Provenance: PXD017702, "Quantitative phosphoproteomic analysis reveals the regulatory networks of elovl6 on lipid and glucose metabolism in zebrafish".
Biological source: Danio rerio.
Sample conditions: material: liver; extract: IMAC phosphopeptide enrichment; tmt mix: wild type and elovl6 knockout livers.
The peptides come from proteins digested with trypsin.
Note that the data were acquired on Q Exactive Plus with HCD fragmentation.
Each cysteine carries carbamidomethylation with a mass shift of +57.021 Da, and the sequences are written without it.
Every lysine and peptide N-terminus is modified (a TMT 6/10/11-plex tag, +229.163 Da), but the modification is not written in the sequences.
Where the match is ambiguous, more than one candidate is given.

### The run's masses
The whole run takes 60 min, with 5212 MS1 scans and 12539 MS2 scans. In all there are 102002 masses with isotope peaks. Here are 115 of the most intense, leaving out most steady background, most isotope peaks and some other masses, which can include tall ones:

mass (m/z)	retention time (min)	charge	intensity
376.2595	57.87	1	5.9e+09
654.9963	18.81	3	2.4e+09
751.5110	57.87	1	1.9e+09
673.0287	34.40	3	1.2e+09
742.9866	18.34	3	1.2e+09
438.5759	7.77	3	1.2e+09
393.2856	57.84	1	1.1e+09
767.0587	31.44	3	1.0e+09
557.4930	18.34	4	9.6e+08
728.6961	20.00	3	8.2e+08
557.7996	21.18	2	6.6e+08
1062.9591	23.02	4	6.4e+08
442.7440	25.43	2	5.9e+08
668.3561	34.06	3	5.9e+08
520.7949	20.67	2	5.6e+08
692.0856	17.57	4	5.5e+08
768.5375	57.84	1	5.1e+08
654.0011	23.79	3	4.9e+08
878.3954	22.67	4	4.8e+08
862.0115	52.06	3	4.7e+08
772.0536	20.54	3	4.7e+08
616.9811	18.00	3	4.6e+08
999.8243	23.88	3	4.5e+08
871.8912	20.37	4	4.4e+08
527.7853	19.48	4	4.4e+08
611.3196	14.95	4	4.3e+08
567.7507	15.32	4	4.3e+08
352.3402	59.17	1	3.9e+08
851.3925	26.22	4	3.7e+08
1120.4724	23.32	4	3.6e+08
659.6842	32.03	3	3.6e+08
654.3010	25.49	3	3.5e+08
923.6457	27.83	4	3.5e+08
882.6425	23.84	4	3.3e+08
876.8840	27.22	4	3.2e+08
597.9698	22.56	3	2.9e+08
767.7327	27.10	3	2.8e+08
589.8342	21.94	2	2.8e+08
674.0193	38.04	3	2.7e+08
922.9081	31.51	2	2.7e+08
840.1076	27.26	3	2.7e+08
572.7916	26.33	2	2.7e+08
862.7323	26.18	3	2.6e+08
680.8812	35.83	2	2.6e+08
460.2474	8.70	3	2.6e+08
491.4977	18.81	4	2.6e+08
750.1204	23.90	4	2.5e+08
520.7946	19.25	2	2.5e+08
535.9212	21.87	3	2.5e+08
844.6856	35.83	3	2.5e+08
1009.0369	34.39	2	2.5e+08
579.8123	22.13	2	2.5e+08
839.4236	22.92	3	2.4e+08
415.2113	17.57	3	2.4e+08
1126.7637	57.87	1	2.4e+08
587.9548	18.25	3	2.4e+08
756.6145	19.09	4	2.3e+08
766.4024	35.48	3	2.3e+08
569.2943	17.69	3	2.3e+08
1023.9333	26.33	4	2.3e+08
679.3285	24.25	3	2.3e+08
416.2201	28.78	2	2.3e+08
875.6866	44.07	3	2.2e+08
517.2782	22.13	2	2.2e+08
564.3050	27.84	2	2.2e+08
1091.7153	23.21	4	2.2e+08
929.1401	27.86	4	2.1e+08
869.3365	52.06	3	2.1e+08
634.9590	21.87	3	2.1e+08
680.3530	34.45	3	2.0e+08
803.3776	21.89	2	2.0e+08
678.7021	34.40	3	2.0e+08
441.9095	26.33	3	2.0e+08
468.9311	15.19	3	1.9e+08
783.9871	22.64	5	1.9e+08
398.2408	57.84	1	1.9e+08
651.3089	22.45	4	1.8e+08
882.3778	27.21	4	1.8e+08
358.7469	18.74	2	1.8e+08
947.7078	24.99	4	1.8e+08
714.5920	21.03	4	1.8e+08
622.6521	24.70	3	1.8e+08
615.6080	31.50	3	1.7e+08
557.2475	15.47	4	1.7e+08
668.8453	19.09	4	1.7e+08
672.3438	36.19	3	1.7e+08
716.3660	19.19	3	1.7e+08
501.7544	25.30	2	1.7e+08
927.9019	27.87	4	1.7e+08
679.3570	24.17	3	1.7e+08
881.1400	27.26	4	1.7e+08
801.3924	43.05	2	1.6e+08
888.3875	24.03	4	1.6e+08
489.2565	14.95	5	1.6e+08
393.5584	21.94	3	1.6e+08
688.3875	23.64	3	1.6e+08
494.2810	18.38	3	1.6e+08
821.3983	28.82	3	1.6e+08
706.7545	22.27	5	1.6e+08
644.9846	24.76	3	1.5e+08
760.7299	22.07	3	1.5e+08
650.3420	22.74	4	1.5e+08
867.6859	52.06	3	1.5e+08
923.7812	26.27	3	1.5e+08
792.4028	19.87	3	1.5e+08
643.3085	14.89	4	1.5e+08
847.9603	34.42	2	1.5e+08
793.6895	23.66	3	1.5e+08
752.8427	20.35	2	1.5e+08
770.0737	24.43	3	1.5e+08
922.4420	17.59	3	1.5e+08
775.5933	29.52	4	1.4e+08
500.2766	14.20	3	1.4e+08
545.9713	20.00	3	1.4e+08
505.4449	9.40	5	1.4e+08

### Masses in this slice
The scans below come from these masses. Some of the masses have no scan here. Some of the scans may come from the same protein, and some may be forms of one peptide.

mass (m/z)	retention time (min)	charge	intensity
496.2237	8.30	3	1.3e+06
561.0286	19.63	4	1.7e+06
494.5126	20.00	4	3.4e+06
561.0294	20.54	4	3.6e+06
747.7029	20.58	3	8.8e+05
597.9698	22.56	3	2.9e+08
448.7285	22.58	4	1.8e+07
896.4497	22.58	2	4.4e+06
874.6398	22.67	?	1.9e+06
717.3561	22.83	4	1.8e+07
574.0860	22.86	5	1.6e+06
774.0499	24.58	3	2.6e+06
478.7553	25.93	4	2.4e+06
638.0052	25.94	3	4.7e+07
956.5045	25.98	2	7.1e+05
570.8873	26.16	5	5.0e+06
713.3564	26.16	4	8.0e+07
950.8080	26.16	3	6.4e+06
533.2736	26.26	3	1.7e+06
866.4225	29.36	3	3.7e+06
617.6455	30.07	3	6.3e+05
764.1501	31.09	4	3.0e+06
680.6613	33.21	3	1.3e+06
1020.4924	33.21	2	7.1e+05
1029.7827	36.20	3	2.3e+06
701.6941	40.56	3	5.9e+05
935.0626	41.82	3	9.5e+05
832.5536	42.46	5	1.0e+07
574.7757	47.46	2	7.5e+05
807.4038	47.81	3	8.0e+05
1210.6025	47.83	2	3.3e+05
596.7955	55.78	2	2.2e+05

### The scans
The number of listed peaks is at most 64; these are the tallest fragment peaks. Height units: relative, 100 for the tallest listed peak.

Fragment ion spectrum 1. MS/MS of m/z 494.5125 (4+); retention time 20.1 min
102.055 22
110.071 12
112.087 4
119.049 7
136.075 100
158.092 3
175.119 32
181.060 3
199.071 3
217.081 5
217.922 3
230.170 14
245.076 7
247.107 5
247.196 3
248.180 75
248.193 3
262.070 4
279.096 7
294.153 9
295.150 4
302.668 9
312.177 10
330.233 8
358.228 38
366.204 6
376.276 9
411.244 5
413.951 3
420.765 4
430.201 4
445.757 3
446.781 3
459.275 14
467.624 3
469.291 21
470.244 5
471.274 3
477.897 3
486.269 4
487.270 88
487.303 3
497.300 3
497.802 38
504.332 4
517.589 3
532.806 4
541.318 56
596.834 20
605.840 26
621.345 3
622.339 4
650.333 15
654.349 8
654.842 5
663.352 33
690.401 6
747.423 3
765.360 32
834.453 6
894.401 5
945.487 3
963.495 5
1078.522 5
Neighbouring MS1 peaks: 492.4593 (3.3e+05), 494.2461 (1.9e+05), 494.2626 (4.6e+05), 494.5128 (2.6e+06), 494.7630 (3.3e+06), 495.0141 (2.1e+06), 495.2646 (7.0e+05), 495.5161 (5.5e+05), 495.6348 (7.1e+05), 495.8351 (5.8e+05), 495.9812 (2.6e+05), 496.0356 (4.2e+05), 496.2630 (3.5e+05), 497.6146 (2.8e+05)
Peak identities: nothing assigned
Peptide candidates: unassigned

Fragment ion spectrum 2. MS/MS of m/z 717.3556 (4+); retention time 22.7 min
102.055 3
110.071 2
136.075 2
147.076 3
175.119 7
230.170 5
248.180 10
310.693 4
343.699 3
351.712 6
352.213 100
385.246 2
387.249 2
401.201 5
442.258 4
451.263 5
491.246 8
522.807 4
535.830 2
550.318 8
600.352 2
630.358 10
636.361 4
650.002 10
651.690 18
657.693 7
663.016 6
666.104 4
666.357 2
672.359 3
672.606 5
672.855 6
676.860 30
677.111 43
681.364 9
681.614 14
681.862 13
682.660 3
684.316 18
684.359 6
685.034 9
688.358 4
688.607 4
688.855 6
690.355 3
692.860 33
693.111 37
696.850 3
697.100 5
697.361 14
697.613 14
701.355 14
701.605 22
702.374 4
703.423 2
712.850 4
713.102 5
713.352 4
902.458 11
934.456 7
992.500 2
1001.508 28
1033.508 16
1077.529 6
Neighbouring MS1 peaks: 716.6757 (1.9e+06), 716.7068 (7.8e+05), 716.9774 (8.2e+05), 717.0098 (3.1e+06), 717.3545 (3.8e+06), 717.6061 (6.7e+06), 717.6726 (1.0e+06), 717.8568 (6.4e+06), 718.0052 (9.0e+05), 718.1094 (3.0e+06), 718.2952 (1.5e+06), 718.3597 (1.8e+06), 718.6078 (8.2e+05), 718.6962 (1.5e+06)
Peak identities: 110.071 [Imm-H] | 136.075 [Imm-Y] | 175.119 [y1] | 230.170 [whole tag] | 310.693 [b3^2] | 352.213 [b4-H3PO4^2] | 401.201 [b4^2] | 451.263 [b6-H3PO4^2] | 491.246 [b6-H2O^2] | 692.860 [prec-H3PO4^4] | 693.111 [prec-H3PO4^4 13C] | 701.355 [prec-CH4SO^4] | 701.605 [prec-CH4SO^4 13C] | 703.423 [b4-H3PO4] | 712.850 [prec-H2O^4] | 713.102 [prec-NH3^4] | 713.352 [prec-NH3^4 13C] | 902.458 [y18-CH4SO^2] | 934.456 [y18^2] | 1001.508 [y20-CH4SO^2] | 1033.508 [y20^2] | 1077.529 [y11]
Peptide candidates:
- RPHT[Phospho]PTPGIYM[Oxidation]GRPTYGGGPSVSR: weak
From: Transformer-2 protein homolog alpha (tra2b, A0A8M2BEY8), if the peptide is right

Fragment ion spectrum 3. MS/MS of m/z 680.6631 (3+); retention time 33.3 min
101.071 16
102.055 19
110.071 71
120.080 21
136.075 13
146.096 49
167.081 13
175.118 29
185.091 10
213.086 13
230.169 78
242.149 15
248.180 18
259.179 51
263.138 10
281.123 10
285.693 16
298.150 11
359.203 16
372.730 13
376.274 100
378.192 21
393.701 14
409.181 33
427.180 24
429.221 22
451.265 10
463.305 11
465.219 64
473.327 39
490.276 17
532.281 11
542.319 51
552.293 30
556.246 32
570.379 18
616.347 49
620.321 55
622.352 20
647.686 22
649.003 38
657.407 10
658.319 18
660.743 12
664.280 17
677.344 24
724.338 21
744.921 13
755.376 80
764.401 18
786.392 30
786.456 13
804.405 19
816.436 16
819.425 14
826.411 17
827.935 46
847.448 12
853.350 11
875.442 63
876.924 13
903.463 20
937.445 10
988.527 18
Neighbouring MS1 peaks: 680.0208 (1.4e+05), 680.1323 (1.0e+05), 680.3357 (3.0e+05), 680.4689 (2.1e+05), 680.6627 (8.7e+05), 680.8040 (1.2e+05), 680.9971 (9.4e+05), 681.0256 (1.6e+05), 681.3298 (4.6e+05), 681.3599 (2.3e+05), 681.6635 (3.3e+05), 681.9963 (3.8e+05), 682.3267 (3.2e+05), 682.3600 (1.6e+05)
Peak identities: 101.071 [Imm-Q] | 120.080 [Imm-F] | 175.118 [y1] | 230.169 [whole tag] | 378.192 [y8-H3PO4^2] | 427.180 [y8^2] | 532.281 [y5] | 620.321 [b3] | 658.319 [y7-H3PO4] | 755.376 [y8-H3PO4] | 786.392 [b5-H2O] | 804.405 [b5] | 826.411 [y9-H3PO4] | 847.448 [a6] | 853.350 [y8] | 875.442 [b6] | 988.527 [b7]
Peptide candidates:
- FQDPSALQAPGS[Phospho]AGTQR: strong
From: ARVCF delta catenin family member b isoform X1 (arvcfb, A0A8M3B2J5)

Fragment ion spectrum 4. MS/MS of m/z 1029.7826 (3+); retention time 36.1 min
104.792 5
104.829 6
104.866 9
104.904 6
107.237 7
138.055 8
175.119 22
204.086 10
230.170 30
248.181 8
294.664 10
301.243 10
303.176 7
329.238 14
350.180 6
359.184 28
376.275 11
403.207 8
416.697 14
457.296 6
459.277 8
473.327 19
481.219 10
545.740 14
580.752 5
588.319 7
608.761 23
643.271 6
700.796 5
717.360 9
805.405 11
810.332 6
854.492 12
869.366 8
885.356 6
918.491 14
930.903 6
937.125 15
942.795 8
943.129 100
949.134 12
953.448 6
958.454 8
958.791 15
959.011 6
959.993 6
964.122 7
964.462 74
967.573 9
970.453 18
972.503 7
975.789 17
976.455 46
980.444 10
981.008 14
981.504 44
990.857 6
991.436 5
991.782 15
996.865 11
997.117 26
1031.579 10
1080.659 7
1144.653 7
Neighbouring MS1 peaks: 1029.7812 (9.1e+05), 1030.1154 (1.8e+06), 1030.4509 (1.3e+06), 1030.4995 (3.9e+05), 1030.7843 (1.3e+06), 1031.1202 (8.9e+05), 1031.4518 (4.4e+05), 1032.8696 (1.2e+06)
Peak identities: 175.119 [y1] | 230.170 [whole tag] | 294.664 [y4^2] | 301.243 [a1] | 303.176 [y2] | 329.238 [b1] | 350.180 [y5-H2O^2] | 359.184 [y5^2] | 416.697 [y6^2] | 457.296 [b2] | 459.277 [y3] | 481.219 [y7^2] | 545.740 [y8^2] | 588.319 [y4] | 608.761 [y10-H3PO4^2] | 717.360 [y5] | 805.405 [b6] | 854.492 [b7-CH4SO] | 918.491 [b7] | 967.573 [b8-CH4SO] | 997.117 [prec-H3PO4^3] | 1031.579 [b8] | 1080.659 [b9-CH4SO] | 1144.653 [b9]
Peptide candidates:
- VQSGM[Oxidation]GLILQGYNS[Phospho]GS[Phospho]EEDEERQR: moderate
- VQSGM[Oxidation]GLILQGY[Phospho]NSGS[Phospho]EEDEERQR: very weak
Same sequence; the site is what is uncertain.
From: Serine/threonine-protein kinase PRP4 homolog (prpf4bb, A0AB32TIC0)

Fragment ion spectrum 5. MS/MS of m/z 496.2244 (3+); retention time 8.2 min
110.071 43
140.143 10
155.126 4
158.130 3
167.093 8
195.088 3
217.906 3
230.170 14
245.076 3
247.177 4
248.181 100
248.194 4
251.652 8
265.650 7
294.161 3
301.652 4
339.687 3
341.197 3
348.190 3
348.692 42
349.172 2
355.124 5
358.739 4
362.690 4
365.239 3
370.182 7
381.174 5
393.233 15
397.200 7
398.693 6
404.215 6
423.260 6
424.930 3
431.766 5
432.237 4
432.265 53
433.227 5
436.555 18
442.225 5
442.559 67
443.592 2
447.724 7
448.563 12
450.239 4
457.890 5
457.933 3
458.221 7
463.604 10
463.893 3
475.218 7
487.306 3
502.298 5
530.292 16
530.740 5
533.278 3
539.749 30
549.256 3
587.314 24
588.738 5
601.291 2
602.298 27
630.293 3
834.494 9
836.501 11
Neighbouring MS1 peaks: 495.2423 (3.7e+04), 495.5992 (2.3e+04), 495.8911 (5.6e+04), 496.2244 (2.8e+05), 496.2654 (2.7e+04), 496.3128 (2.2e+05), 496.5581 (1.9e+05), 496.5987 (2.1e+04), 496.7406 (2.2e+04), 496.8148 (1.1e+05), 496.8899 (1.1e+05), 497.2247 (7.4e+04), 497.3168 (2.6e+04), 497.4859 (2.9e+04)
Peak identities: nothing assigned
Peptide candidates: no reliable match

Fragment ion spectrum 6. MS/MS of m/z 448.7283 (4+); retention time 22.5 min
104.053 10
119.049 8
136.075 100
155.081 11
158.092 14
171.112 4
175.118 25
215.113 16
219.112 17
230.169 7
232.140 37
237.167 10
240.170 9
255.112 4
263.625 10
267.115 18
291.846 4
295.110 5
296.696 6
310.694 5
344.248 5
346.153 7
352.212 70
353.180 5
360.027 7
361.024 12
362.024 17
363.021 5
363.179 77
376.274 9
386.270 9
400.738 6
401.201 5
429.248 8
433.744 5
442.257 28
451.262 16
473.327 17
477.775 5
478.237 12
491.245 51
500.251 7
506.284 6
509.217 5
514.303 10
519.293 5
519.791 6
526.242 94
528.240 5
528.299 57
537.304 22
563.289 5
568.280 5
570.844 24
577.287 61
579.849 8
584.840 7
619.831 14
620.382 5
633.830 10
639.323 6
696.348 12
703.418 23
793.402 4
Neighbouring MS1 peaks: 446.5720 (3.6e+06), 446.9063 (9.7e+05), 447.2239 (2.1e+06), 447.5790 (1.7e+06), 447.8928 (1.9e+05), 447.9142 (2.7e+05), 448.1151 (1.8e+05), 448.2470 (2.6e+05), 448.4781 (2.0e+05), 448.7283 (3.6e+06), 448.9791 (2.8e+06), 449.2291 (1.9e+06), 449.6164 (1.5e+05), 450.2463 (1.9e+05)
Peak identities: 104.053 [Imm-M] | 136.075 [Imm-Y] | 155.081 [internal PG] | 158.092 [y1-NH3] | 171.112 [internal GI] | 175.118 [y1] | 215.113 [y2-NH3] | 230.169 [whole tag] | 232.140 [y2] | 255.112 [y4-NH3^2] | 263.625 [y4^2] | 267.115 [internal YM-CO] | 295.110 [internal YM] | 310.694 [b3^2] | 346.153 [y3-NH3] | 352.212 [b4-H3PO4^2] | 353.180 [internal PTPG] | 363.179 [y3] | 386.270 [b1] | 400.738 [b5-H3PO4^2] | 401.201 [b4^2] | 451.262 [b6-H3PO4^2] | 491.245 [b6-H2O^2] | 500.251 [b6^2] | 509.217 [y4-NH3] | 526.242 [y4] | 528.299 [b8-H3PO4^2] | 568.280 [b8-H2O^2] | 577.287 [b8^2] | 584.840 [b9-H3PO4^2] | 620.382 [b3] | 633.830 [b9^2] | 639.323 [y5] | 696.348 [y6] | 703.418 [b4-H3PO4] | 793.402 [y7]
Peptide candidates:
- RPHT[Phospho]PTPGIYMGR: very strong
From: Transformer-2 protein homolog alpha (tra2b, A0A8M2BEY8)

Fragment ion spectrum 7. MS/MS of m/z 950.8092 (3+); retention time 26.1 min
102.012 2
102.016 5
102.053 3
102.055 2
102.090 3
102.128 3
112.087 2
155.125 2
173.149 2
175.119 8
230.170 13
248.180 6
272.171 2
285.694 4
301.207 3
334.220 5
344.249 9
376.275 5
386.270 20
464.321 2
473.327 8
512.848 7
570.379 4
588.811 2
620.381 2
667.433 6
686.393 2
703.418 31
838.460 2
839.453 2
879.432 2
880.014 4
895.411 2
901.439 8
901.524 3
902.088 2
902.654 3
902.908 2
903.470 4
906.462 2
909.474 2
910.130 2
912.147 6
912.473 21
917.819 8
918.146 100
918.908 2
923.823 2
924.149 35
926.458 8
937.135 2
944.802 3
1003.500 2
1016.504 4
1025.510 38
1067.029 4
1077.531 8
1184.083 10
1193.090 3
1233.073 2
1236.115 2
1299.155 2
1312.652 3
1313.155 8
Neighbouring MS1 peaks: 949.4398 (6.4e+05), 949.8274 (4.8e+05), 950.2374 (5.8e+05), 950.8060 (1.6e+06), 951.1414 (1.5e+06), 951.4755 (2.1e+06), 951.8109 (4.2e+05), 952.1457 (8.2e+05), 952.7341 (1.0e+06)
Compared with scan 6, this peptide measures about 1058.52 Da heavier. Recurring here: that scan's b1, b3 and y1.
Peak identities: 112.087 [Imm-R-NH3] | 175.119 [y1] | 230.170 [whole tag] | 386.270 [b1] | 620.381 [b3] | 703.418 [b4-H3PO4] | 838.460 [b13-H3PO4^2] | 879.432 [y9] | 901.524 [b6-H3PO4] | 918.146 [prec-H3PO4^3] | 926.458 [y18^2] | 944.802 [prec-H2O^3] | 1016.504 [y20-H2O^2] | 1025.510 [y20^2] | 1067.029 [y21-H3PO4^2] | 1077.531 [y11] | 1184.083 [y23-H3PO4^2] | 1233.073 [y23^2]
Peptide candidates:
- RPHT[Phospho]PTPGIYMGRPTYGGGPSVSR: moderate
- RPHTPT[Phospho]PGIYMGRPTYGGGPSVSR: very weak
Same sequence; the site is what is uncertain.
From: Transformer-2 protein homolog alpha (tra2b, A0A8M2BEY8)

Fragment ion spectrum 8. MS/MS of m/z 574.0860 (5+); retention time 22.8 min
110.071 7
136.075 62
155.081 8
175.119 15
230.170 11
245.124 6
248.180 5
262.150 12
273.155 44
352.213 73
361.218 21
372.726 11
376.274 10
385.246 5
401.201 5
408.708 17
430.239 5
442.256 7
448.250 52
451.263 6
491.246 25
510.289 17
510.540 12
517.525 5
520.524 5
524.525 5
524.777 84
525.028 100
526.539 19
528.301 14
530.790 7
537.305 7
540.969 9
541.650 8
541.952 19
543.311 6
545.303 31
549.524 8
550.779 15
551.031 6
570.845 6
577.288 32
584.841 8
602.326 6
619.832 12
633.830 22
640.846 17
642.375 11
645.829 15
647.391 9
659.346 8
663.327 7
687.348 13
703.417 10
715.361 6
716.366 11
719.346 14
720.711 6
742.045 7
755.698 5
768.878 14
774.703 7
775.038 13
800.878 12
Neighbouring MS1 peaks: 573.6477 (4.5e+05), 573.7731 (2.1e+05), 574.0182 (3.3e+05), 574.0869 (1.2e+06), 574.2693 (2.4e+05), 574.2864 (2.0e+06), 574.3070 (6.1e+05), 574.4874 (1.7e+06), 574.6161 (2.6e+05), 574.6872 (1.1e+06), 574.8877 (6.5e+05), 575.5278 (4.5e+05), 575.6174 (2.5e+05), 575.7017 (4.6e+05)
Relative to scan 6, the neutral mass is about 1074.51 Da heavier. Recurring here: that scan's b4^2, b8^2, b9^2 and y1. Moved by the same mass, divided by the ion's charge: scan 6's y4^2 to 800.878 (y15^2 here).
Peak identities: 110.071 [Imm-H] | 136.075 [Imm-Y] | 155.081 [internal PG] | 175.119 [y1] | 230.170 [whole tag] | 245.124 [y2-NH3] | 262.150 [y2] | 273.155 [y5^2] | 352.213 [b4-H3PO4^2] | 361.218 [y3] | 401.201 [b4^2] | 430.239 [y4-H2O] | 448.250 [y4] | 451.263 [b6-H3PO4^2] | 491.246 [b6-H2O^2] | 528.301 [b8-H3PO4^2] | 545.303 [y5] | 577.288 [b8^2] | 584.841 [b9-H3PO4^2] | 602.326 [y6] | 633.830 [b9^2] | 645.829 [y13^2] | 659.346 [y7] | 663.327 [b15^3] | 687.348 [y14-CH4SO^2] | 703.417 [b4-H3PO4] | 715.361 [b10^2] | 716.366 [y8] | 719.346 [y14^2] | 755.698 [b18^3] | 768.878 [y15-CH4SO^2] | 774.703 [b19^3] | 775.038 [b19^3 13C] | 800.878 [y15^2]
Peptide candidates:
- RPHT[Phospho]PTPGIYM[Oxidation]GRPTYGGGPSVSR: very strong
From: Transformer-2 protein homolog alpha (tra2b, A0A8M2BEY8)

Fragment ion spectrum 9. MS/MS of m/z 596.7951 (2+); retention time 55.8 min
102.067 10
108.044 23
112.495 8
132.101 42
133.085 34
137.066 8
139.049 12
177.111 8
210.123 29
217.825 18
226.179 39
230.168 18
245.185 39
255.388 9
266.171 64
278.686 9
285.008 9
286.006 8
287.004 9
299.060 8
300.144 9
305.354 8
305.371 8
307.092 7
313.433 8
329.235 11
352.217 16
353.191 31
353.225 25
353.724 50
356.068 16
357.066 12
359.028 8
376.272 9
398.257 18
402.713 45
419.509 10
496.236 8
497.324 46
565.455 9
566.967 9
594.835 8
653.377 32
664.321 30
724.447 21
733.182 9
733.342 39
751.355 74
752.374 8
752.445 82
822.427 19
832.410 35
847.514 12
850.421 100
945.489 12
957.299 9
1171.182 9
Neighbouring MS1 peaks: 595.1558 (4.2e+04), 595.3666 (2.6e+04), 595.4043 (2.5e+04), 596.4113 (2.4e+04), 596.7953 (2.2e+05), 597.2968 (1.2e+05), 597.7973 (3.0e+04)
Peak identities: 132.101 [y1] | 230.168 [whole tag] | 245.185 [y2] | 329.235 [b1] | 398.257 [b2-H3PO4] | 496.236 [b2] | 497.324 [b3-H3PO4] | 664.321 [b4-H3PO4] | 751.355 [b5-H3PO4] | 850.421 [b6-H3PO4]
Peptide candidates:
- VS[Phospho]VS[Phospho]SVLI: moderate
- VS[Phospho]VSS[Phospho]VLI: very weak
Same sequence; the site is what is uncertain.
From: Protein spinster homolog 1 (spns1, Q7ZU13)

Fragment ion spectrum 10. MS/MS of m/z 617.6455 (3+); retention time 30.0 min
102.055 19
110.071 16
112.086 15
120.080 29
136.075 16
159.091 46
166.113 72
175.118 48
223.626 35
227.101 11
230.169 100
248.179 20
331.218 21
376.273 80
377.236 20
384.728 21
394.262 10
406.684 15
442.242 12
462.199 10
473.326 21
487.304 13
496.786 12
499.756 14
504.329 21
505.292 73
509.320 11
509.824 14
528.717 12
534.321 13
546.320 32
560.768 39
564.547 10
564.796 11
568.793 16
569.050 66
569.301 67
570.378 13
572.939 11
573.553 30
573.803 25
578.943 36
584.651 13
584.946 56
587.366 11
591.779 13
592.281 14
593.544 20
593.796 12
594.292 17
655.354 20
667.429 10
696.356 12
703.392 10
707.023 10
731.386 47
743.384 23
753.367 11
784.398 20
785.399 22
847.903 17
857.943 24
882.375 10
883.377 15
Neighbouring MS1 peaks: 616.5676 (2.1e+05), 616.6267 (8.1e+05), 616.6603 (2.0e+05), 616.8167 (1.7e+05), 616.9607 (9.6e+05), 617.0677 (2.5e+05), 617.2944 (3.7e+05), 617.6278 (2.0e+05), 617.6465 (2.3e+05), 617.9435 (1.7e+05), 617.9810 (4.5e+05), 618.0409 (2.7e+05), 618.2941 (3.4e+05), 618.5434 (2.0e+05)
Peak identities: 102.055 [Imm-E] | 112.086 [Imm-R-NH3] | 120.080 [Imm-F] | 136.075 [Imm-Y] | 166.113 [y2^2] | 175.118 [y1] | 223.626 [y3^2] | 230.169 [whole tag] | 331.218 [y2] | 377.236 [b1] | 505.292 [b2] | 560.768 [y9^2] | 703.392 [a4] | 731.386 [b4]
Peptide candidates:
- FQPEPYGLEDDRR: very strong
From: ARVCF delta catenin family member b isoform X1 (arvcfb, A0A8M3B2J5)

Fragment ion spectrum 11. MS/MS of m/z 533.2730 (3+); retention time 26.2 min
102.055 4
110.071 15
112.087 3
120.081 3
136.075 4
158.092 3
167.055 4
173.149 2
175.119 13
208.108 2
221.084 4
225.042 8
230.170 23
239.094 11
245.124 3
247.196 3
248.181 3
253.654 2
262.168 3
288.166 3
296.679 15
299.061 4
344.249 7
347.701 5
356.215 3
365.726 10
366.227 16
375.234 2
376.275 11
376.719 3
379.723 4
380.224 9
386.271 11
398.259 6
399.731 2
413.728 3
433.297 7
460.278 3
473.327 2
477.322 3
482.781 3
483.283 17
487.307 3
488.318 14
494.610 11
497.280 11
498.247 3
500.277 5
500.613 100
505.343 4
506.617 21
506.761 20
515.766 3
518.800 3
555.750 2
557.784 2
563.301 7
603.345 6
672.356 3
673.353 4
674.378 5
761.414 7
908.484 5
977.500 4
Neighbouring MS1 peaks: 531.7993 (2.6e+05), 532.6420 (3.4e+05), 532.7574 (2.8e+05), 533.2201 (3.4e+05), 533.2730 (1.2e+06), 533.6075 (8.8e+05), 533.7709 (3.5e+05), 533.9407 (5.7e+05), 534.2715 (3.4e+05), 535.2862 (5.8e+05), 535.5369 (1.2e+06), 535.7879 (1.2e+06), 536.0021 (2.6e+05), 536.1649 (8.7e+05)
Peak identities: 110.071 [Imm-H] | 112.087 [Imm-R-NH3] | 120.081 [Imm-F] | 158.092 [y1-NH3] | 175.119 [y1] | 230.170 [whole tag] | 245.124 [y2-NH3] | 253.654 [b2-NH3^2] | 262.168 [b2^2] | 296.679 [b3-H3PO4^2] | 375.234 [y3] | 386.271 [b1] | 413.728 [b5-H3PO4^2] | 488.318 [y4] | 500.613 [prec-H3PO4^3] | 506.761 [b7-H3PO4^2] | 555.750 [b7^2] | 557.784 [y10-H3PO4^2] | 563.301 [b8-H3PO4^2] | 603.345 [y5] | 674.378 [y6] | 761.414 [y7] | 908.484 [y8] | 977.500 [y9-H3PO4]
Peptide candidates:
- RHS[Phospho]FSADLLSR: very strong
From: StAR-related lipid transfer (START) domain-containing 9 (stard9, E7F0X8)

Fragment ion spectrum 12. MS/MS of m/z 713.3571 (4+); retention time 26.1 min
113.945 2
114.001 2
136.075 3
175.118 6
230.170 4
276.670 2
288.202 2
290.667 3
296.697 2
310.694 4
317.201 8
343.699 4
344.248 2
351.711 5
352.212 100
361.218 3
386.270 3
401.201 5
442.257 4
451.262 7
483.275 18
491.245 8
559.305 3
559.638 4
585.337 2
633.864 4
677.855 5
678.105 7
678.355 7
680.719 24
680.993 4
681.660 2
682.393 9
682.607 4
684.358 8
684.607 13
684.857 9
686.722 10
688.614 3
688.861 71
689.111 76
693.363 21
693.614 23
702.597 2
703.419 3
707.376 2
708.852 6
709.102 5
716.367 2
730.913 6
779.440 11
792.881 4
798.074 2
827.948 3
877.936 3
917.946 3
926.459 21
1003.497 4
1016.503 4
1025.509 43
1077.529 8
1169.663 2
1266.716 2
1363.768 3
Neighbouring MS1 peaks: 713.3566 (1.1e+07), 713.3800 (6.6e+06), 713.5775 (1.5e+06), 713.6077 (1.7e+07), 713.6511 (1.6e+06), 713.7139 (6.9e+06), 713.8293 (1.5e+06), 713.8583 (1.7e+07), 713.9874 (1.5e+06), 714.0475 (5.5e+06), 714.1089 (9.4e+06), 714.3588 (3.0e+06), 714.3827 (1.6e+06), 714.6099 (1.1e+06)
Against scan 8, this peptide measures about 15.99 Da lighter. Recurring here: scan 8's b4^2, y1, y3 and y8. Shifted by that mass, divided by the ion's charge: that scan's y15^2 to 792.881.
Peak identities: 136.075 [Imm-Y] | 175.118 [y1] | 230.170 [whole tag] | 310.694 [b3^2] | 352.212 [b4-H3PO4^2] | 361.218 [y3] | 386.270 [b1] | 401.201 [b4^2] | 451.262 [b6-H3PO4^2] | 491.245 [b6-H2O^2] | 688.861 [prec-H3PO4^4] | 689.111 [prec-H3PO4^4 13C] | 703.419 [b4-H3PO4] | 708.852 [prec-H2O^4] | 709.102 [prec-NH3^4] | 716.367 [y8] | 792.881 [y15^2] | 877.936 [y17^2] | 917.946 [y18-NH3^2] | 926.459 [y18^2] | 1016.503 [y20-H2O^2] | 1025.509 [y20^2] | 1077.529 [y11]
Peptide candidates:
- RPHT[Phospho]PTPGIYMGRPTYGGGPSVSR: strong
From: Transformer-2 protein homolog alpha (tra2b, A0A8M2BEY8)

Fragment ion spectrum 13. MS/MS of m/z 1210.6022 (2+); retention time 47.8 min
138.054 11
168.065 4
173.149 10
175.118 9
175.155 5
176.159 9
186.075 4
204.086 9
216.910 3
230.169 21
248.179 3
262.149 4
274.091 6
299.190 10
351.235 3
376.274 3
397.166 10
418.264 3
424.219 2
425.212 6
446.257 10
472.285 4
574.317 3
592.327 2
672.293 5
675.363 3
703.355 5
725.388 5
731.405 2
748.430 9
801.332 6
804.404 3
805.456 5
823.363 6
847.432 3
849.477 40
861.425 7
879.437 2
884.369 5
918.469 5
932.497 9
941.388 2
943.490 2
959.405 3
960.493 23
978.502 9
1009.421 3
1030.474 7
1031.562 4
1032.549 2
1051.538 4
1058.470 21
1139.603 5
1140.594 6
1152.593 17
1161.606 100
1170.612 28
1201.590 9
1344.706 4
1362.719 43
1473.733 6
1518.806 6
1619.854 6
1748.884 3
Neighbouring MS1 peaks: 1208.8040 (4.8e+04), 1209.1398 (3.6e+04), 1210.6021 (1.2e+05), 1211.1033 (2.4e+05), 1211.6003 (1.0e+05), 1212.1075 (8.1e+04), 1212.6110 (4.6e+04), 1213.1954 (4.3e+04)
Peak identities: 175.118 [y1] | 230.169 [whole tag] | 262.149 [y2] | 397.166 [b1] | 425.212 [y3] | 446.257 [b2-H3PO4] | 574.317 [b3-H3PO4] | 672.293 [b3] | 703.355 [b4-H3PO4] | 748.430 [y6] | 801.332 [b4] | 804.404 [b5-H3PO4] | 849.477 [y7] | 861.425 [b6-H3PO4] | 884.369 [b5-H2O] | 941.388 [b6-H2O] | 959.405 [b6] | 960.493 [b7-H3PO4] | 1030.474 [a7] | 1051.538 [y9] | 1058.470 [b7] | 1152.593 [y10] | 1161.606 [prec-H3PO4^2] | 1201.590 [prec-H2O^2] | 1344.706 [y12-H2O] | 1362.719 [y12] | 1473.733 [b12-H3PO4] | 1518.806 [y14] | 1619.854 [y15] | 1748.884 [y16]
Peptide candidates:
- S[Phospho]FQETGVPITSDTPLLYSR: very strong
From: Keratinocyte differentiation factor 1 (kdf1b, E7EZS2) (or a close relative)

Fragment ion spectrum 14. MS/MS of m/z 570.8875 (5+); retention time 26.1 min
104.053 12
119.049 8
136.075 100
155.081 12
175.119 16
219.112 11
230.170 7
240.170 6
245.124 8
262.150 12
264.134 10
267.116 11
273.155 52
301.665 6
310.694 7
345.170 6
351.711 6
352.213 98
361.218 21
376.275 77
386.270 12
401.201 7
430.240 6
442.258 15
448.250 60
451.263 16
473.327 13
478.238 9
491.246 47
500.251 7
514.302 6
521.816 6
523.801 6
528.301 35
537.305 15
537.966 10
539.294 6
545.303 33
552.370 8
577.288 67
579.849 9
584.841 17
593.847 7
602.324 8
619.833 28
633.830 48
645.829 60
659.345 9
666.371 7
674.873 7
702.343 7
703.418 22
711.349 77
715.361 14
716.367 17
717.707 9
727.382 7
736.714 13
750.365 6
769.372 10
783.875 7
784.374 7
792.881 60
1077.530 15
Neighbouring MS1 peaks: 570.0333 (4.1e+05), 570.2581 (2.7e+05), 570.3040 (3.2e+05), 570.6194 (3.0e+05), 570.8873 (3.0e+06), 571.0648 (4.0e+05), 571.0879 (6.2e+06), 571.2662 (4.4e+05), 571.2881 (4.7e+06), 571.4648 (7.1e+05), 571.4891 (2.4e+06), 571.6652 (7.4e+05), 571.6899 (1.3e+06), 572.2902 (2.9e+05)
Same neutral mass as scan 12, in a different charge state and at about the same time. Recurring here: that scan's b1, b3^2, b4^2, y1, y3, y8, y11 and y15^2.
Peak identities: 104.053 [Imm-M] | 136.075 [Imm-Y] | 155.081 [internal PG] | 175.119 [y1] | 230.170 [whole tag] | 245.124 [y2-NH3] | 262.150 [y2] | 273.155 [y5^2] | 301.665 [y6^2] | 310.694 [b3^2] | 345.170 [internal MGR] | 352.213 [b4-H3PO4^2] | 361.218 [y3] | 386.270 [b1] | 401.201 [b4^2] | 430.240 [y4-H2O] | 448.250 [y4] | 451.263 [b6-H3PO4^2] | 491.246 [b6-H2O^2] | 500.251 [b6^2] | 528.301 [b8-H3PO4^2] | 545.303 [y5] | 577.288 [b8^2] | 584.841 [b9-H3PO4^2] | 602.324 [y6] | 633.830 [b9^2] | 645.829 [y13^2] | 659.345 [y7] | 666.371 [b10-H3PO4^2] | 702.343 [y14-H2O^2] | 703.418 [b4-H3PO4] | 711.349 [y14^2] | 715.361 [b10^2] | 716.367 [y8] | 750.365 [b18^3] | 769.372 [b19^3] | 783.875 [y15-H2O^2] | 784.374 [b4-NH3] | 792.881 [y15^2] | 1077.530 [y11]
Peptide candidates:
- RPHT[Phospho]PTPGIYMGRPTYGGGPSVSR: very strong
From: Transformer-2 protein homolog alpha (tra2b, A0A8M2BEY8)

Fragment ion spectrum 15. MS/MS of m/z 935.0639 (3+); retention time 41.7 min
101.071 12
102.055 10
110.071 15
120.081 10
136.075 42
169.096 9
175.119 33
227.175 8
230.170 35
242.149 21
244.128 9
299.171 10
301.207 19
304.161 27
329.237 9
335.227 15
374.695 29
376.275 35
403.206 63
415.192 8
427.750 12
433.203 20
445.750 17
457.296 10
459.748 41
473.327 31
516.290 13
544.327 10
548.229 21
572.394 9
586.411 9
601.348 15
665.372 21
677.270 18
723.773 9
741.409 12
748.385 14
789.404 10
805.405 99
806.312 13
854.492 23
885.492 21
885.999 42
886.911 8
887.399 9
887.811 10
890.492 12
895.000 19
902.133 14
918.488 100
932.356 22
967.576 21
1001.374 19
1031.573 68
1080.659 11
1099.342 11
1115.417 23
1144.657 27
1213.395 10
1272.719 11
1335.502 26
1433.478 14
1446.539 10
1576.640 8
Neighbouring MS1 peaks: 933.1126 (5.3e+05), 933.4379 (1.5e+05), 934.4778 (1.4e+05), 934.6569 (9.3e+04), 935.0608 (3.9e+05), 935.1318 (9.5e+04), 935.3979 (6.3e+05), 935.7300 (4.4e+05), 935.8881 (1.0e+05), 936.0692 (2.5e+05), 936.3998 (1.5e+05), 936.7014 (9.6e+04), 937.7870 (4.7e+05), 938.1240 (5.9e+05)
Peak identities: 101.071 [Imm-Q] | 102.055 [Imm-E] | 136.075 [Imm-Y] | 175.119 [y1] | 227.175 [internal LI] | 230.170 [whole tag] | 242.149 [internal LQ] | 299.171 [internal LQG] | 304.161 [y2] | 329.237 [b1] | 415.192 [y3-H2O] | 433.203 [y3] | 457.296 [b2] | 544.327 [b3] | 548.229 [y4] | 601.348 [b4] | 677.270 [y5] | 741.409 [b6-CH4SO] | 748.385 [b5] | 805.405 [b6] | 806.312 [y6] | 854.492 [b7-CH4SO] | 890.492 [a7] | 918.488 [b7] | 932.356 [y8-H3PO4] | 967.576 [b8-CH4SO] | 1031.573 [b8] | 1080.659 [b9-CH4SO] | 1144.657 [b9] | 1213.395 [y10-H3PO4] | 1272.719 [b10] | 1433.478 [y12-H3PO4]
Peptide candidates:
- VQSGM[Oxidation]GLILQGYNS[Phospho]GS[Phospho]EEDEER: very strong
From: Serine/threonine-protein kinase PRP4 homolog (prpf4bb, A0AB32TIC0)

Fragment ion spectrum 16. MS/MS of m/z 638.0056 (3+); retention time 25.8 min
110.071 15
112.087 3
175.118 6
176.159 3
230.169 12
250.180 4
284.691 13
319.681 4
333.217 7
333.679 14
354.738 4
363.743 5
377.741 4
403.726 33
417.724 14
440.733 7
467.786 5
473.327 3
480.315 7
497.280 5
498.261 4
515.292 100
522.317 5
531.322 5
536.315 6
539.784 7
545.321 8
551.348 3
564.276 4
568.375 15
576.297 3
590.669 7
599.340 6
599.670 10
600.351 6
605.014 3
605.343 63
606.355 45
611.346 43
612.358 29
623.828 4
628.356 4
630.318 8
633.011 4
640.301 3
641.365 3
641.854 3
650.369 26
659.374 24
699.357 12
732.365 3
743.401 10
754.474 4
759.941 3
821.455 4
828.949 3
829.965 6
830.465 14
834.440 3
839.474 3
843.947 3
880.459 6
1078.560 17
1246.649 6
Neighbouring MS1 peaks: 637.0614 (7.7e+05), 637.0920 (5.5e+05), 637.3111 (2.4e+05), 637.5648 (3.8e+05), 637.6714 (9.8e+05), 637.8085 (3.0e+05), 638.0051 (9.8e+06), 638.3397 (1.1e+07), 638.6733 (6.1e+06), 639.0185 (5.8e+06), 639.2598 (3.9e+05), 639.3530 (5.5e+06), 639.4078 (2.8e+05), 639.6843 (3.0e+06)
Peak identities: 110.071 [Imm-H] | 112.087 [Imm-R-NH3] | 175.118 [y1] | 230.169 [whole tag] | 250.180 [b2^2] | 284.691 [b3-H3PO4^2] | 333.217 [b4-H3PO4^2] | 333.679 [b3^2] | 417.724 [b5^2] | 440.733 [y8^2] | 467.786 [b7-H3PO4^2] | 497.280 [y5-H2O] | 498.261 [y5-NH3] | 515.292 [y5] | 536.315 [b8-H3PO4^2] | 539.784 [y10^2] | 564.276 [internal PTHLD] | 568.375 [b3-H3PO4] | 576.297 [b8-H2O^2] | 605.343 [prec-H3PO4^3] | 623.828 [y12^2] | 630.318 [y6] | 650.369 [b10-H3PO4^2] | 699.357 [b10^2] | 743.401 [y7] | 834.440 [b5] | 880.459 [y8] | 1078.560 [y10] | 1246.649 [y12]
Peptide candidates:
- LRS[Phospho]PAPTHLDPVGSR: very strong
From: GATA-binding protein 6 (gata6, Q6NW63)

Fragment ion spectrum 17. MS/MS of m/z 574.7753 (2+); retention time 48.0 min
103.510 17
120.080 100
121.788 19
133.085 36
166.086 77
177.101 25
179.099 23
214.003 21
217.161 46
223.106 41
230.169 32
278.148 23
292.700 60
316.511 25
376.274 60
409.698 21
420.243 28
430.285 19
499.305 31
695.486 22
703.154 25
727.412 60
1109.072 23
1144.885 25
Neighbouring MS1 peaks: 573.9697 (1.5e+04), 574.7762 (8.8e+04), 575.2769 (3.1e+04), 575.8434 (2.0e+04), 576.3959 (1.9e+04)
Peak identities: 120.080 [Imm-F] | 166.086 [y1] | 223.106 [y2] | 230.169 [whole tag] | 430.285 [b2] | 499.305 [b3-H3PO4] | 727.412 [b5-H3PO4]
Peptide candidates:
- SLS[Phospho]IDTGF: strong
From: ATP-dependent 6-phosphofructokinase (pfkla, E7F9M6)

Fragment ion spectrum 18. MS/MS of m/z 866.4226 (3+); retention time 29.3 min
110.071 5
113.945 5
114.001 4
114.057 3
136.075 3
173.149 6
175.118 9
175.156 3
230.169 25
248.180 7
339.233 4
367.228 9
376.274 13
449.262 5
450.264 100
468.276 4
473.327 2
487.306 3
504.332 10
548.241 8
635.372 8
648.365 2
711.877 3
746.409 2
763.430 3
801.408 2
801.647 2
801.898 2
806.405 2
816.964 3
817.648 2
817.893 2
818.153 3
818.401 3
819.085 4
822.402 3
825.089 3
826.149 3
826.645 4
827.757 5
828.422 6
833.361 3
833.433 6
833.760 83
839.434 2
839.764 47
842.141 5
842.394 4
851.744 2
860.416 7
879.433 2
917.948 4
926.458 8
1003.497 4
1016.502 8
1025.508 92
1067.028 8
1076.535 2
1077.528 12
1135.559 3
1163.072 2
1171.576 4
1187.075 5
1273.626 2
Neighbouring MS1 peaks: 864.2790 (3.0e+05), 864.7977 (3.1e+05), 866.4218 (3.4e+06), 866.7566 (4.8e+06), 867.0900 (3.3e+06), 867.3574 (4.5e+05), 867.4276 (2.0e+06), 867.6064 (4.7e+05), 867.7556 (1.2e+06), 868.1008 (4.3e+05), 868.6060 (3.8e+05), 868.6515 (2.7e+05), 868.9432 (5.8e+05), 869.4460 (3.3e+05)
Compared with scan 12, this peptide measures about 253.15 Da lighter. The peaks in common include that scan's y1, y11, y18^2 and y20^2.
Peak identities: 110.071 [Imm-H] | 136.075 [Imm-Y] | 175.118 [y1] | 230.169 [whole tag] | 339.233 [a1] | 367.228 [b1] | 450.264 [b2-H3PO4] | 548.241 [b2] | 648.365 [b4-H3PO4] | 711.877 [b11-H3PO4^2] | 833.760 [prec-H3PO4^3] | 860.416 [prec-H2O^3] | 879.433 [y9] | 917.948 [y18-NH3^2] | 926.458 [y18^2] | 1016.502 [y20-H2O^2] | 1025.508 [y20^2] | 1067.028 [y21-H3PO4^2] | 1077.528 [y11] | 1163.072 [b21-H3PO4^2] | 1273.626 [y13-NH3]
Peptide candidates:
- HT[Phospho]PTPGIYMGRPTYGGGPSVSR: moderate
- HTPT[Phospho]PGIYMGRPTYGGGPSVSR: very weak
Same sequence; the site is what is uncertain.
From: Transformer-2 protein homolog alpha (tra2b, A0A8M2BEY8)

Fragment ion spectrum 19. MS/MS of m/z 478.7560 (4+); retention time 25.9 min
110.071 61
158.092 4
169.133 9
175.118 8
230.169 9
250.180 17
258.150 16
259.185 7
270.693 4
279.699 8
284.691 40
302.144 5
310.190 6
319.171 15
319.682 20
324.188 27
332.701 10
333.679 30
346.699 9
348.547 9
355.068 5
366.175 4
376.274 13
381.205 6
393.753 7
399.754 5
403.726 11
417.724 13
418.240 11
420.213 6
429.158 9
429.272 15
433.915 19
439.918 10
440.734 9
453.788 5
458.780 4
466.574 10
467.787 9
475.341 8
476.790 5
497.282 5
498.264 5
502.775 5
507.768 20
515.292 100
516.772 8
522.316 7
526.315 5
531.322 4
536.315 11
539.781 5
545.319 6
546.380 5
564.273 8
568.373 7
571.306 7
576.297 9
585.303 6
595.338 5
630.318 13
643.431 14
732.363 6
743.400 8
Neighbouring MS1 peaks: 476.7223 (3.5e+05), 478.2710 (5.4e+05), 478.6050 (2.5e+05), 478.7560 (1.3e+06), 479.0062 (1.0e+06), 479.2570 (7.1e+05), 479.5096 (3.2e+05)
Same neutral mass as scan 16, in a different charge state and at about the same time. Shared peaks include scan 16's b3^2, b5^2, y1, y5, y6, y7, y8^2 and y10^2.
Peak identities: 110.071 [Imm-H] | 158.092 [y1-NH3] | 175.118 [y1] | 230.169 [whole tag] | 250.180 [b2^2] | 258.150 [y5^2] | 284.691 [b3-H3PO4^2] | 302.144 [y3-NH3] | 319.171 [y3] | 333.679 [b3^2] | 366.175 [internal HLD] | 417.724 [b5^2] | 418.240 [y4] | 440.734 [y8^2] | 466.574 [b10^3] | 467.787 [b7-H3PO4^2] | 497.282 [y5-H2O] | 498.264 [y5-NH3] | 507.768 [b7-H2O^2] | 515.292 [y5] | 516.772 [b7^2] | 536.315 [b8-H3PO4^2] | 539.781 [y10^2] | 564.273 [internal PTHLD] | 568.373 [b3-H3PO4] | 576.297 [b8-H2O^2] | 585.303 [b8^2] | 630.318 [y6] | 743.400 [y7]
Peptide candidates:
- LRS[Phospho]PAPTHLDPVGSR: very strong
From: GATA-binding protein 6 (gata6, Q6NW63)

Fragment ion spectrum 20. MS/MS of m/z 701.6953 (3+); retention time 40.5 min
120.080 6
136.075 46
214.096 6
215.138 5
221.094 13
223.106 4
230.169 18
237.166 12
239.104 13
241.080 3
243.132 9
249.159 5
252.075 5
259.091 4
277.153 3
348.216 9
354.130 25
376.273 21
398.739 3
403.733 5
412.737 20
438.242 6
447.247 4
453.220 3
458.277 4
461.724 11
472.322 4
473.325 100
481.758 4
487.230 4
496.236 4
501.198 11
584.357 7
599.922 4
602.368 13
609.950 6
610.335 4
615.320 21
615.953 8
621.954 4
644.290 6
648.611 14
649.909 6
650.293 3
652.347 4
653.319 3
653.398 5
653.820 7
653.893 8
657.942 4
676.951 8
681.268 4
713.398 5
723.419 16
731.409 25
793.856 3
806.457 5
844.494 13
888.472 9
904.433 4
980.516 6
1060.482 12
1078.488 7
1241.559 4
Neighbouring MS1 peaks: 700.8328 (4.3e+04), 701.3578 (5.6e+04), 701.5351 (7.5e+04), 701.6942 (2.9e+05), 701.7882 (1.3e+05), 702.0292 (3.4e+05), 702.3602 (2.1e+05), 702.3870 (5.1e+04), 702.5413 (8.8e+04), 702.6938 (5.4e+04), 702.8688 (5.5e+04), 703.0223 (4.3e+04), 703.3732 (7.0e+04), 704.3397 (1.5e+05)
Peak identities: nothing assigned
Peptide candidates: unknown

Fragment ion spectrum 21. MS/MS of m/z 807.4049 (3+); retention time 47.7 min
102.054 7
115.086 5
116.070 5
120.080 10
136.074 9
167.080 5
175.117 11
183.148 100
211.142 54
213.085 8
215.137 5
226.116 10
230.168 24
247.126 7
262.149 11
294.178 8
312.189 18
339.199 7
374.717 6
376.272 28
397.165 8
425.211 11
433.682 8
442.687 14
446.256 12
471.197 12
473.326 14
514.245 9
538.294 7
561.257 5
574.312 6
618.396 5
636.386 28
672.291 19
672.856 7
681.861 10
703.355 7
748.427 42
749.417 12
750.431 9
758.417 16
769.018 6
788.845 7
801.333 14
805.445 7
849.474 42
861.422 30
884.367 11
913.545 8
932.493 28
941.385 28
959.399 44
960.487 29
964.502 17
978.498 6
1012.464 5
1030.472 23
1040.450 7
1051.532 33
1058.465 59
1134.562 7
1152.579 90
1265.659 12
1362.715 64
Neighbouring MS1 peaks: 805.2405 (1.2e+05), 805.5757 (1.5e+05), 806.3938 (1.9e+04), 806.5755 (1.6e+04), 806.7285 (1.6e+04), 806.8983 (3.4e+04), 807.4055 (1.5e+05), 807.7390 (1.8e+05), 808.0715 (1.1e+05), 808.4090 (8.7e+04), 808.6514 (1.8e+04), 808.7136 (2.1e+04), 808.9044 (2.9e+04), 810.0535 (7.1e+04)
Same neutral mass as scan 13, in a different charge state and at about the same time. Shared peaks include scan 13's y1, y2, y3, y6, y7, y9, y10 and y12.
Peak identities: 102.054 [Imm-E] | 120.080 [Imm-F] | 136.074 [Imm-Y] | 175.117 [y1] | 183.148 [internal PI-CO] | 211.142 [internal PI] | 215.137 [internal IT] | 230.168 [whole tag] | 262.149 [y2] | 294.178 [internal PIT-H2O] | 312.189 [internal PIT] | 374.717 [y6^2] | 397.165 [b1] | 425.211 [y3] | 446.256 [b2-H3PO4] | 514.245 [internal PITSD] | 538.294 [y4] | 574.312 [b3-H3PO4] | 672.291 [b3] | 672.856 [y12-H2O^2] | 681.861 [y12^2] | 703.355 [b4-H3PO4] | 748.427 [y6] | 801.333 [b4] | 849.474 [y7] | 861.422 [b6-H3PO4] | 884.367 [b5-H2O] | 941.385 [b6-H2O] | 959.399 [b6] | 960.487 [b7-H3PO4] | 964.502 [y8] | 1030.472 [a7] | 1040.450 [b7-H2O] | 1051.532 [y9] | 1058.465 [b7] | 1134.562 [y10-H2O] | 1152.579 [y10] | 1265.659 [y11] | 1362.715 [y12]
Peptide candidates:
- S[Phospho]FQETGVPITSDTPLLYSR: very strong
From: Keratinocyte differentiation factor 1 (kdf1b, E7EZS2) (or a close relative)

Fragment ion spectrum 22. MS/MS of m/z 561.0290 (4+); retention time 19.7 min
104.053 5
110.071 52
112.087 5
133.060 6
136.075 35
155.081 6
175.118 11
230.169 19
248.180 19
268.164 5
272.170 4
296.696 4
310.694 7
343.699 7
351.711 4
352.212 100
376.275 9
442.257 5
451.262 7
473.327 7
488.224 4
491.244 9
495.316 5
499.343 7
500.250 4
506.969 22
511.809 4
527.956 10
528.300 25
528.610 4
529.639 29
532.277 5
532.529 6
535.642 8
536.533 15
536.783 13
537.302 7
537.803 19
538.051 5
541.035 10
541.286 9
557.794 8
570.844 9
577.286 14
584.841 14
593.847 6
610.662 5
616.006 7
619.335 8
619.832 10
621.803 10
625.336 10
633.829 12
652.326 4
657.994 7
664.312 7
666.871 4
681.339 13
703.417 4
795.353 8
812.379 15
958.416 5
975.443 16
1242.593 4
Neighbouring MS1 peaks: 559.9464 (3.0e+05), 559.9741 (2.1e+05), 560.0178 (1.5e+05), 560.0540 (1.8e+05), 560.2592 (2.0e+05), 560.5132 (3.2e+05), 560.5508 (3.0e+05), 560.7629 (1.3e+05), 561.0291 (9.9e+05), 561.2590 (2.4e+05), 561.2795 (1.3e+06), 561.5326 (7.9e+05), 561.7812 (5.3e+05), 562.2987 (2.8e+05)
Relative to scan 6, the neutral mass is about 449.20 Da heavier. Recurring here: scan 6's b3^2, b6^2, b8^2 and b9^2. Moved by the same mass, divided by the ion's charge: scan 6's y2 to 681.339 (y6 here), y3 to 812.379 (y7 here), y4 to 975.443 (y8 here), y4^2 to 488.224 (y8^2 here), y7 to 1242.593 (y11 here).
Peak identities: 104.053 [Imm-M] | 110.071 [Imm-H] | 112.087 [Imm-R-NH3] | 133.060 [y1] | 136.075 [Imm-Y] | 155.081 [internal PG] | 230.169 [whole tag] | 268.164 [internal PGI] | 310.694 [b3^2] | 352.212 [b4-H3PO4^2] | 451.262 [b6-H3PO4^2] | 488.224 [y8^2] | 491.244 [b6-H2O^2] | 500.250 [b6^2] | 528.300 [b8-H3PO4^2] | 536.533 [prec-H3PO4^4] | 536.783 [prec-H3PO4^4 13C] | 577.286 [b8^2] | 584.841 [b9-H3PO4^2] | 621.803 [y11^2] | 633.829 [b9^2] | 657.994 [b15^3] | 664.312 [y6-NH3] | 681.339 [y6] | 703.417 [b4-H3PO4] | 795.353 [y7-NH3] | 812.379 [y7] | 958.416 [y8-NH3] | 975.443 [y8] | 1242.593 [y11]
Peptide candidates:
- RPHT[Phospho]PTPGIYMGRPTHN: very strong
From: a variant or close relative of Transformer-2 protein homolog alpha (tra2b, A0A8M2BEY8)

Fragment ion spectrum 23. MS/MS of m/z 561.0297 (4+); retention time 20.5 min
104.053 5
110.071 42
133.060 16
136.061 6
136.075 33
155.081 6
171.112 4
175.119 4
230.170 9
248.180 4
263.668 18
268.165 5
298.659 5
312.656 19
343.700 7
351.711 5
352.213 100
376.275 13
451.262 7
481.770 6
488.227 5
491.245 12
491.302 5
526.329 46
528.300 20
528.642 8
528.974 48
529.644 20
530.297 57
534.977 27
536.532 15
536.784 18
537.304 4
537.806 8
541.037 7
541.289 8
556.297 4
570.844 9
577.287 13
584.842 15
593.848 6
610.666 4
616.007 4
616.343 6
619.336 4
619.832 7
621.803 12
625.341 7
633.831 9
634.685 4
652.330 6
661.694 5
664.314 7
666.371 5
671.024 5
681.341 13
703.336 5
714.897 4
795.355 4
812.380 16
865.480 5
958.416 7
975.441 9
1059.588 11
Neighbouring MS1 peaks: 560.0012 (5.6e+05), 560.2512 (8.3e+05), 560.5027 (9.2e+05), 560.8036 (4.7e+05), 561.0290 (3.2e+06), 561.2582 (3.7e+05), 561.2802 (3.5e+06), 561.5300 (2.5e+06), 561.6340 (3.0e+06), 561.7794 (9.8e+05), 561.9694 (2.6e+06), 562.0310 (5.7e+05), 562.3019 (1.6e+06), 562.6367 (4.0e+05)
The same precursor as scan 22. The peaks in common include that scan's b8^2, b9^2, y1, y6, y7, y8, y8^2 and y11^2.
Peak identities: 104.053 [Imm-M] | 110.071 [Imm-H] | 133.060 [y1] | 136.075 [Imm-Y] | 155.081 [internal PG] | 171.112 [internal GI] | 230.170 [whole tag] | 268.165 [internal PGI] | 352.213 [b4-H3PO4^2] | 451.262 [b6-H3PO4^2] | 488.227 [y8^2] | 491.245 [b6-H2O^2] | 528.300 [b8-H3PO4^2] | 536.532 [prec-H3PO4^4] | 536.784 [prec-H3PO4^4 13C] | 577.287 [b8^2] | 584.842 [b9-H3PO4^2] | 621.803 [y11^2] | 633.831 [b9^2] | 664.314 [y6-NH3] | 666.371 [b10-H3PO4^2] | 681.341 [y6] | 795.355 [y7-NH3] | 812.380 [y7] | 958.416 [y8-NH3] | 975.441 [y8]
Peptide candidates:
- RPHT[Phospho]PTPGIYMGRPTHN: strong
From: a variant or close relative of Transformer-2 protein homolog alpha (tra2b, A0A8M2BEY8)

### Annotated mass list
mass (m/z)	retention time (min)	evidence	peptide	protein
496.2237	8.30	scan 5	unknown	-
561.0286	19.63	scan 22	RPHT[Phospho]PTPGIYMGRPTHN	a variant or close relative of tra2b
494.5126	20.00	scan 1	unknown	-
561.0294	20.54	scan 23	RPHT[Phospho]PTPGIYMGRPTHN	a variant or close relative of tra2b
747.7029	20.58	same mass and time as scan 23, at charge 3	RPHT[Phospho]PTPGIYMGRPTHN	a variant or close relative of tra2b
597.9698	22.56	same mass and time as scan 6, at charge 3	RPHT[Phospho]PTPGIYMGR	tra2b
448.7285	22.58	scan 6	RPHT[Phospho]PTPGIYMGR	tra2b
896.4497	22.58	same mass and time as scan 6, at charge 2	RPHT[Phospho]PTPGIYMGR	tra2b
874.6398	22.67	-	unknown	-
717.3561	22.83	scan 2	RPHT[Phospho]PTPGIYM[Oxidation]GRPTYGGGPSVSR (uncertain)	tra2b, if the peptide is right
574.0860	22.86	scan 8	RPHT[Phospho]PTPGIYM[Oxidation]GRPTYGGGPSVSR	tra2b
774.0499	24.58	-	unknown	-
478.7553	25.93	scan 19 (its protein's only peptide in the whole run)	LRS[Phospho]PAPTHLDPVGSR	gata6 (rests on one peptide)
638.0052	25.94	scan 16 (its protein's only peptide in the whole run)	LRS[Phospho]PAPTHLDPVGSR	gata6 (rests on one peptide)
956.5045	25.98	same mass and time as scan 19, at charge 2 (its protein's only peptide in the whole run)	LRS[Phospho]PAPTHLDPVGSR	gata6 (rests on one peptide)
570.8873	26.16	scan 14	RPHT[Phospho]PTPGIYMGRPTYGGGPSVSR	tra2b
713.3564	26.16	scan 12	RPHT[Phospho]PTPGIYMGRPTYGGGPSVSR	tra2b
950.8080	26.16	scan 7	RPHT[Phospho]PTPGIYMGRPTYGGGPSVSR (site uncertain)	tra2b
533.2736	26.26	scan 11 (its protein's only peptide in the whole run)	RHS[Phospho]FSADLLSR	stard9 (rests on one peptide)
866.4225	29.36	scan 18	HT[Phospho]PTPGIYMGRPTYGGGPSVSR (site uncertain)	tra2b
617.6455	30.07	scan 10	FQPEPYGLEDDRR	arvcfb
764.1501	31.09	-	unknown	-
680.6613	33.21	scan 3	FQDPSALQAPGS[Phospho]AGTQR	arvcfb
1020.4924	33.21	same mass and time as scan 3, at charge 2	FQDPSALQAPGS[Phospho]AGTQR	arvcfb
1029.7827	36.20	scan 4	VQSGM[Oxidation]GLILQGYNS[Phospho]GS[Phospho]EEDEERQR (site uncertain)	prpf4bb
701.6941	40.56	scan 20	unknown	-
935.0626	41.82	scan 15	VQSGM[Oxidation]GLILQGYNS[Phospho]GS[Phospho]EEDEER	prpf4bb
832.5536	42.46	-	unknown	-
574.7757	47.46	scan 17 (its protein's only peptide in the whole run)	SLS[Phospho]IDTGF	pfkla (rests on one peptide)
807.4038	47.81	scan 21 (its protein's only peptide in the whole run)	S[Phospho]FQETGVPITSDTPLLYSR	kdf1b (or a close relative) (rests on one peptide)
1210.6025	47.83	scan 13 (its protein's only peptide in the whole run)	S[Phospho]FQETGVPITSDTPLLYSR	kdf1b (or a close relative) (rests on one peptide)
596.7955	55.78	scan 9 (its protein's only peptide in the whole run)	VS[Phospho]VS[Phospho]SVLI (site uncertain)	spns1 (rests on one peptide)

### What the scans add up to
- Scans 3 and 10: 2 peptides of ARVCF delta catenin family member b isoform X1 (arvcfb, A0A8M3B2J5). These scans cover residues 325-337 and 671-687 of its 1038 residues.
- Scans 4 and 15: 2 peptides of Serine/threonine-protein kinase PRP4 homolog (prpf4bb, A0AB32TIC0). These scans cover residues 156-179 of its 1010 residues.
- Scans 6, 7, 8, 12, 14, 18, 22 and 23: 4 peptides of Transformer-2 protein homolog alpha (tra2b, A0A8M2BEY8) or of its close relatives. Scan 2 may belong here too.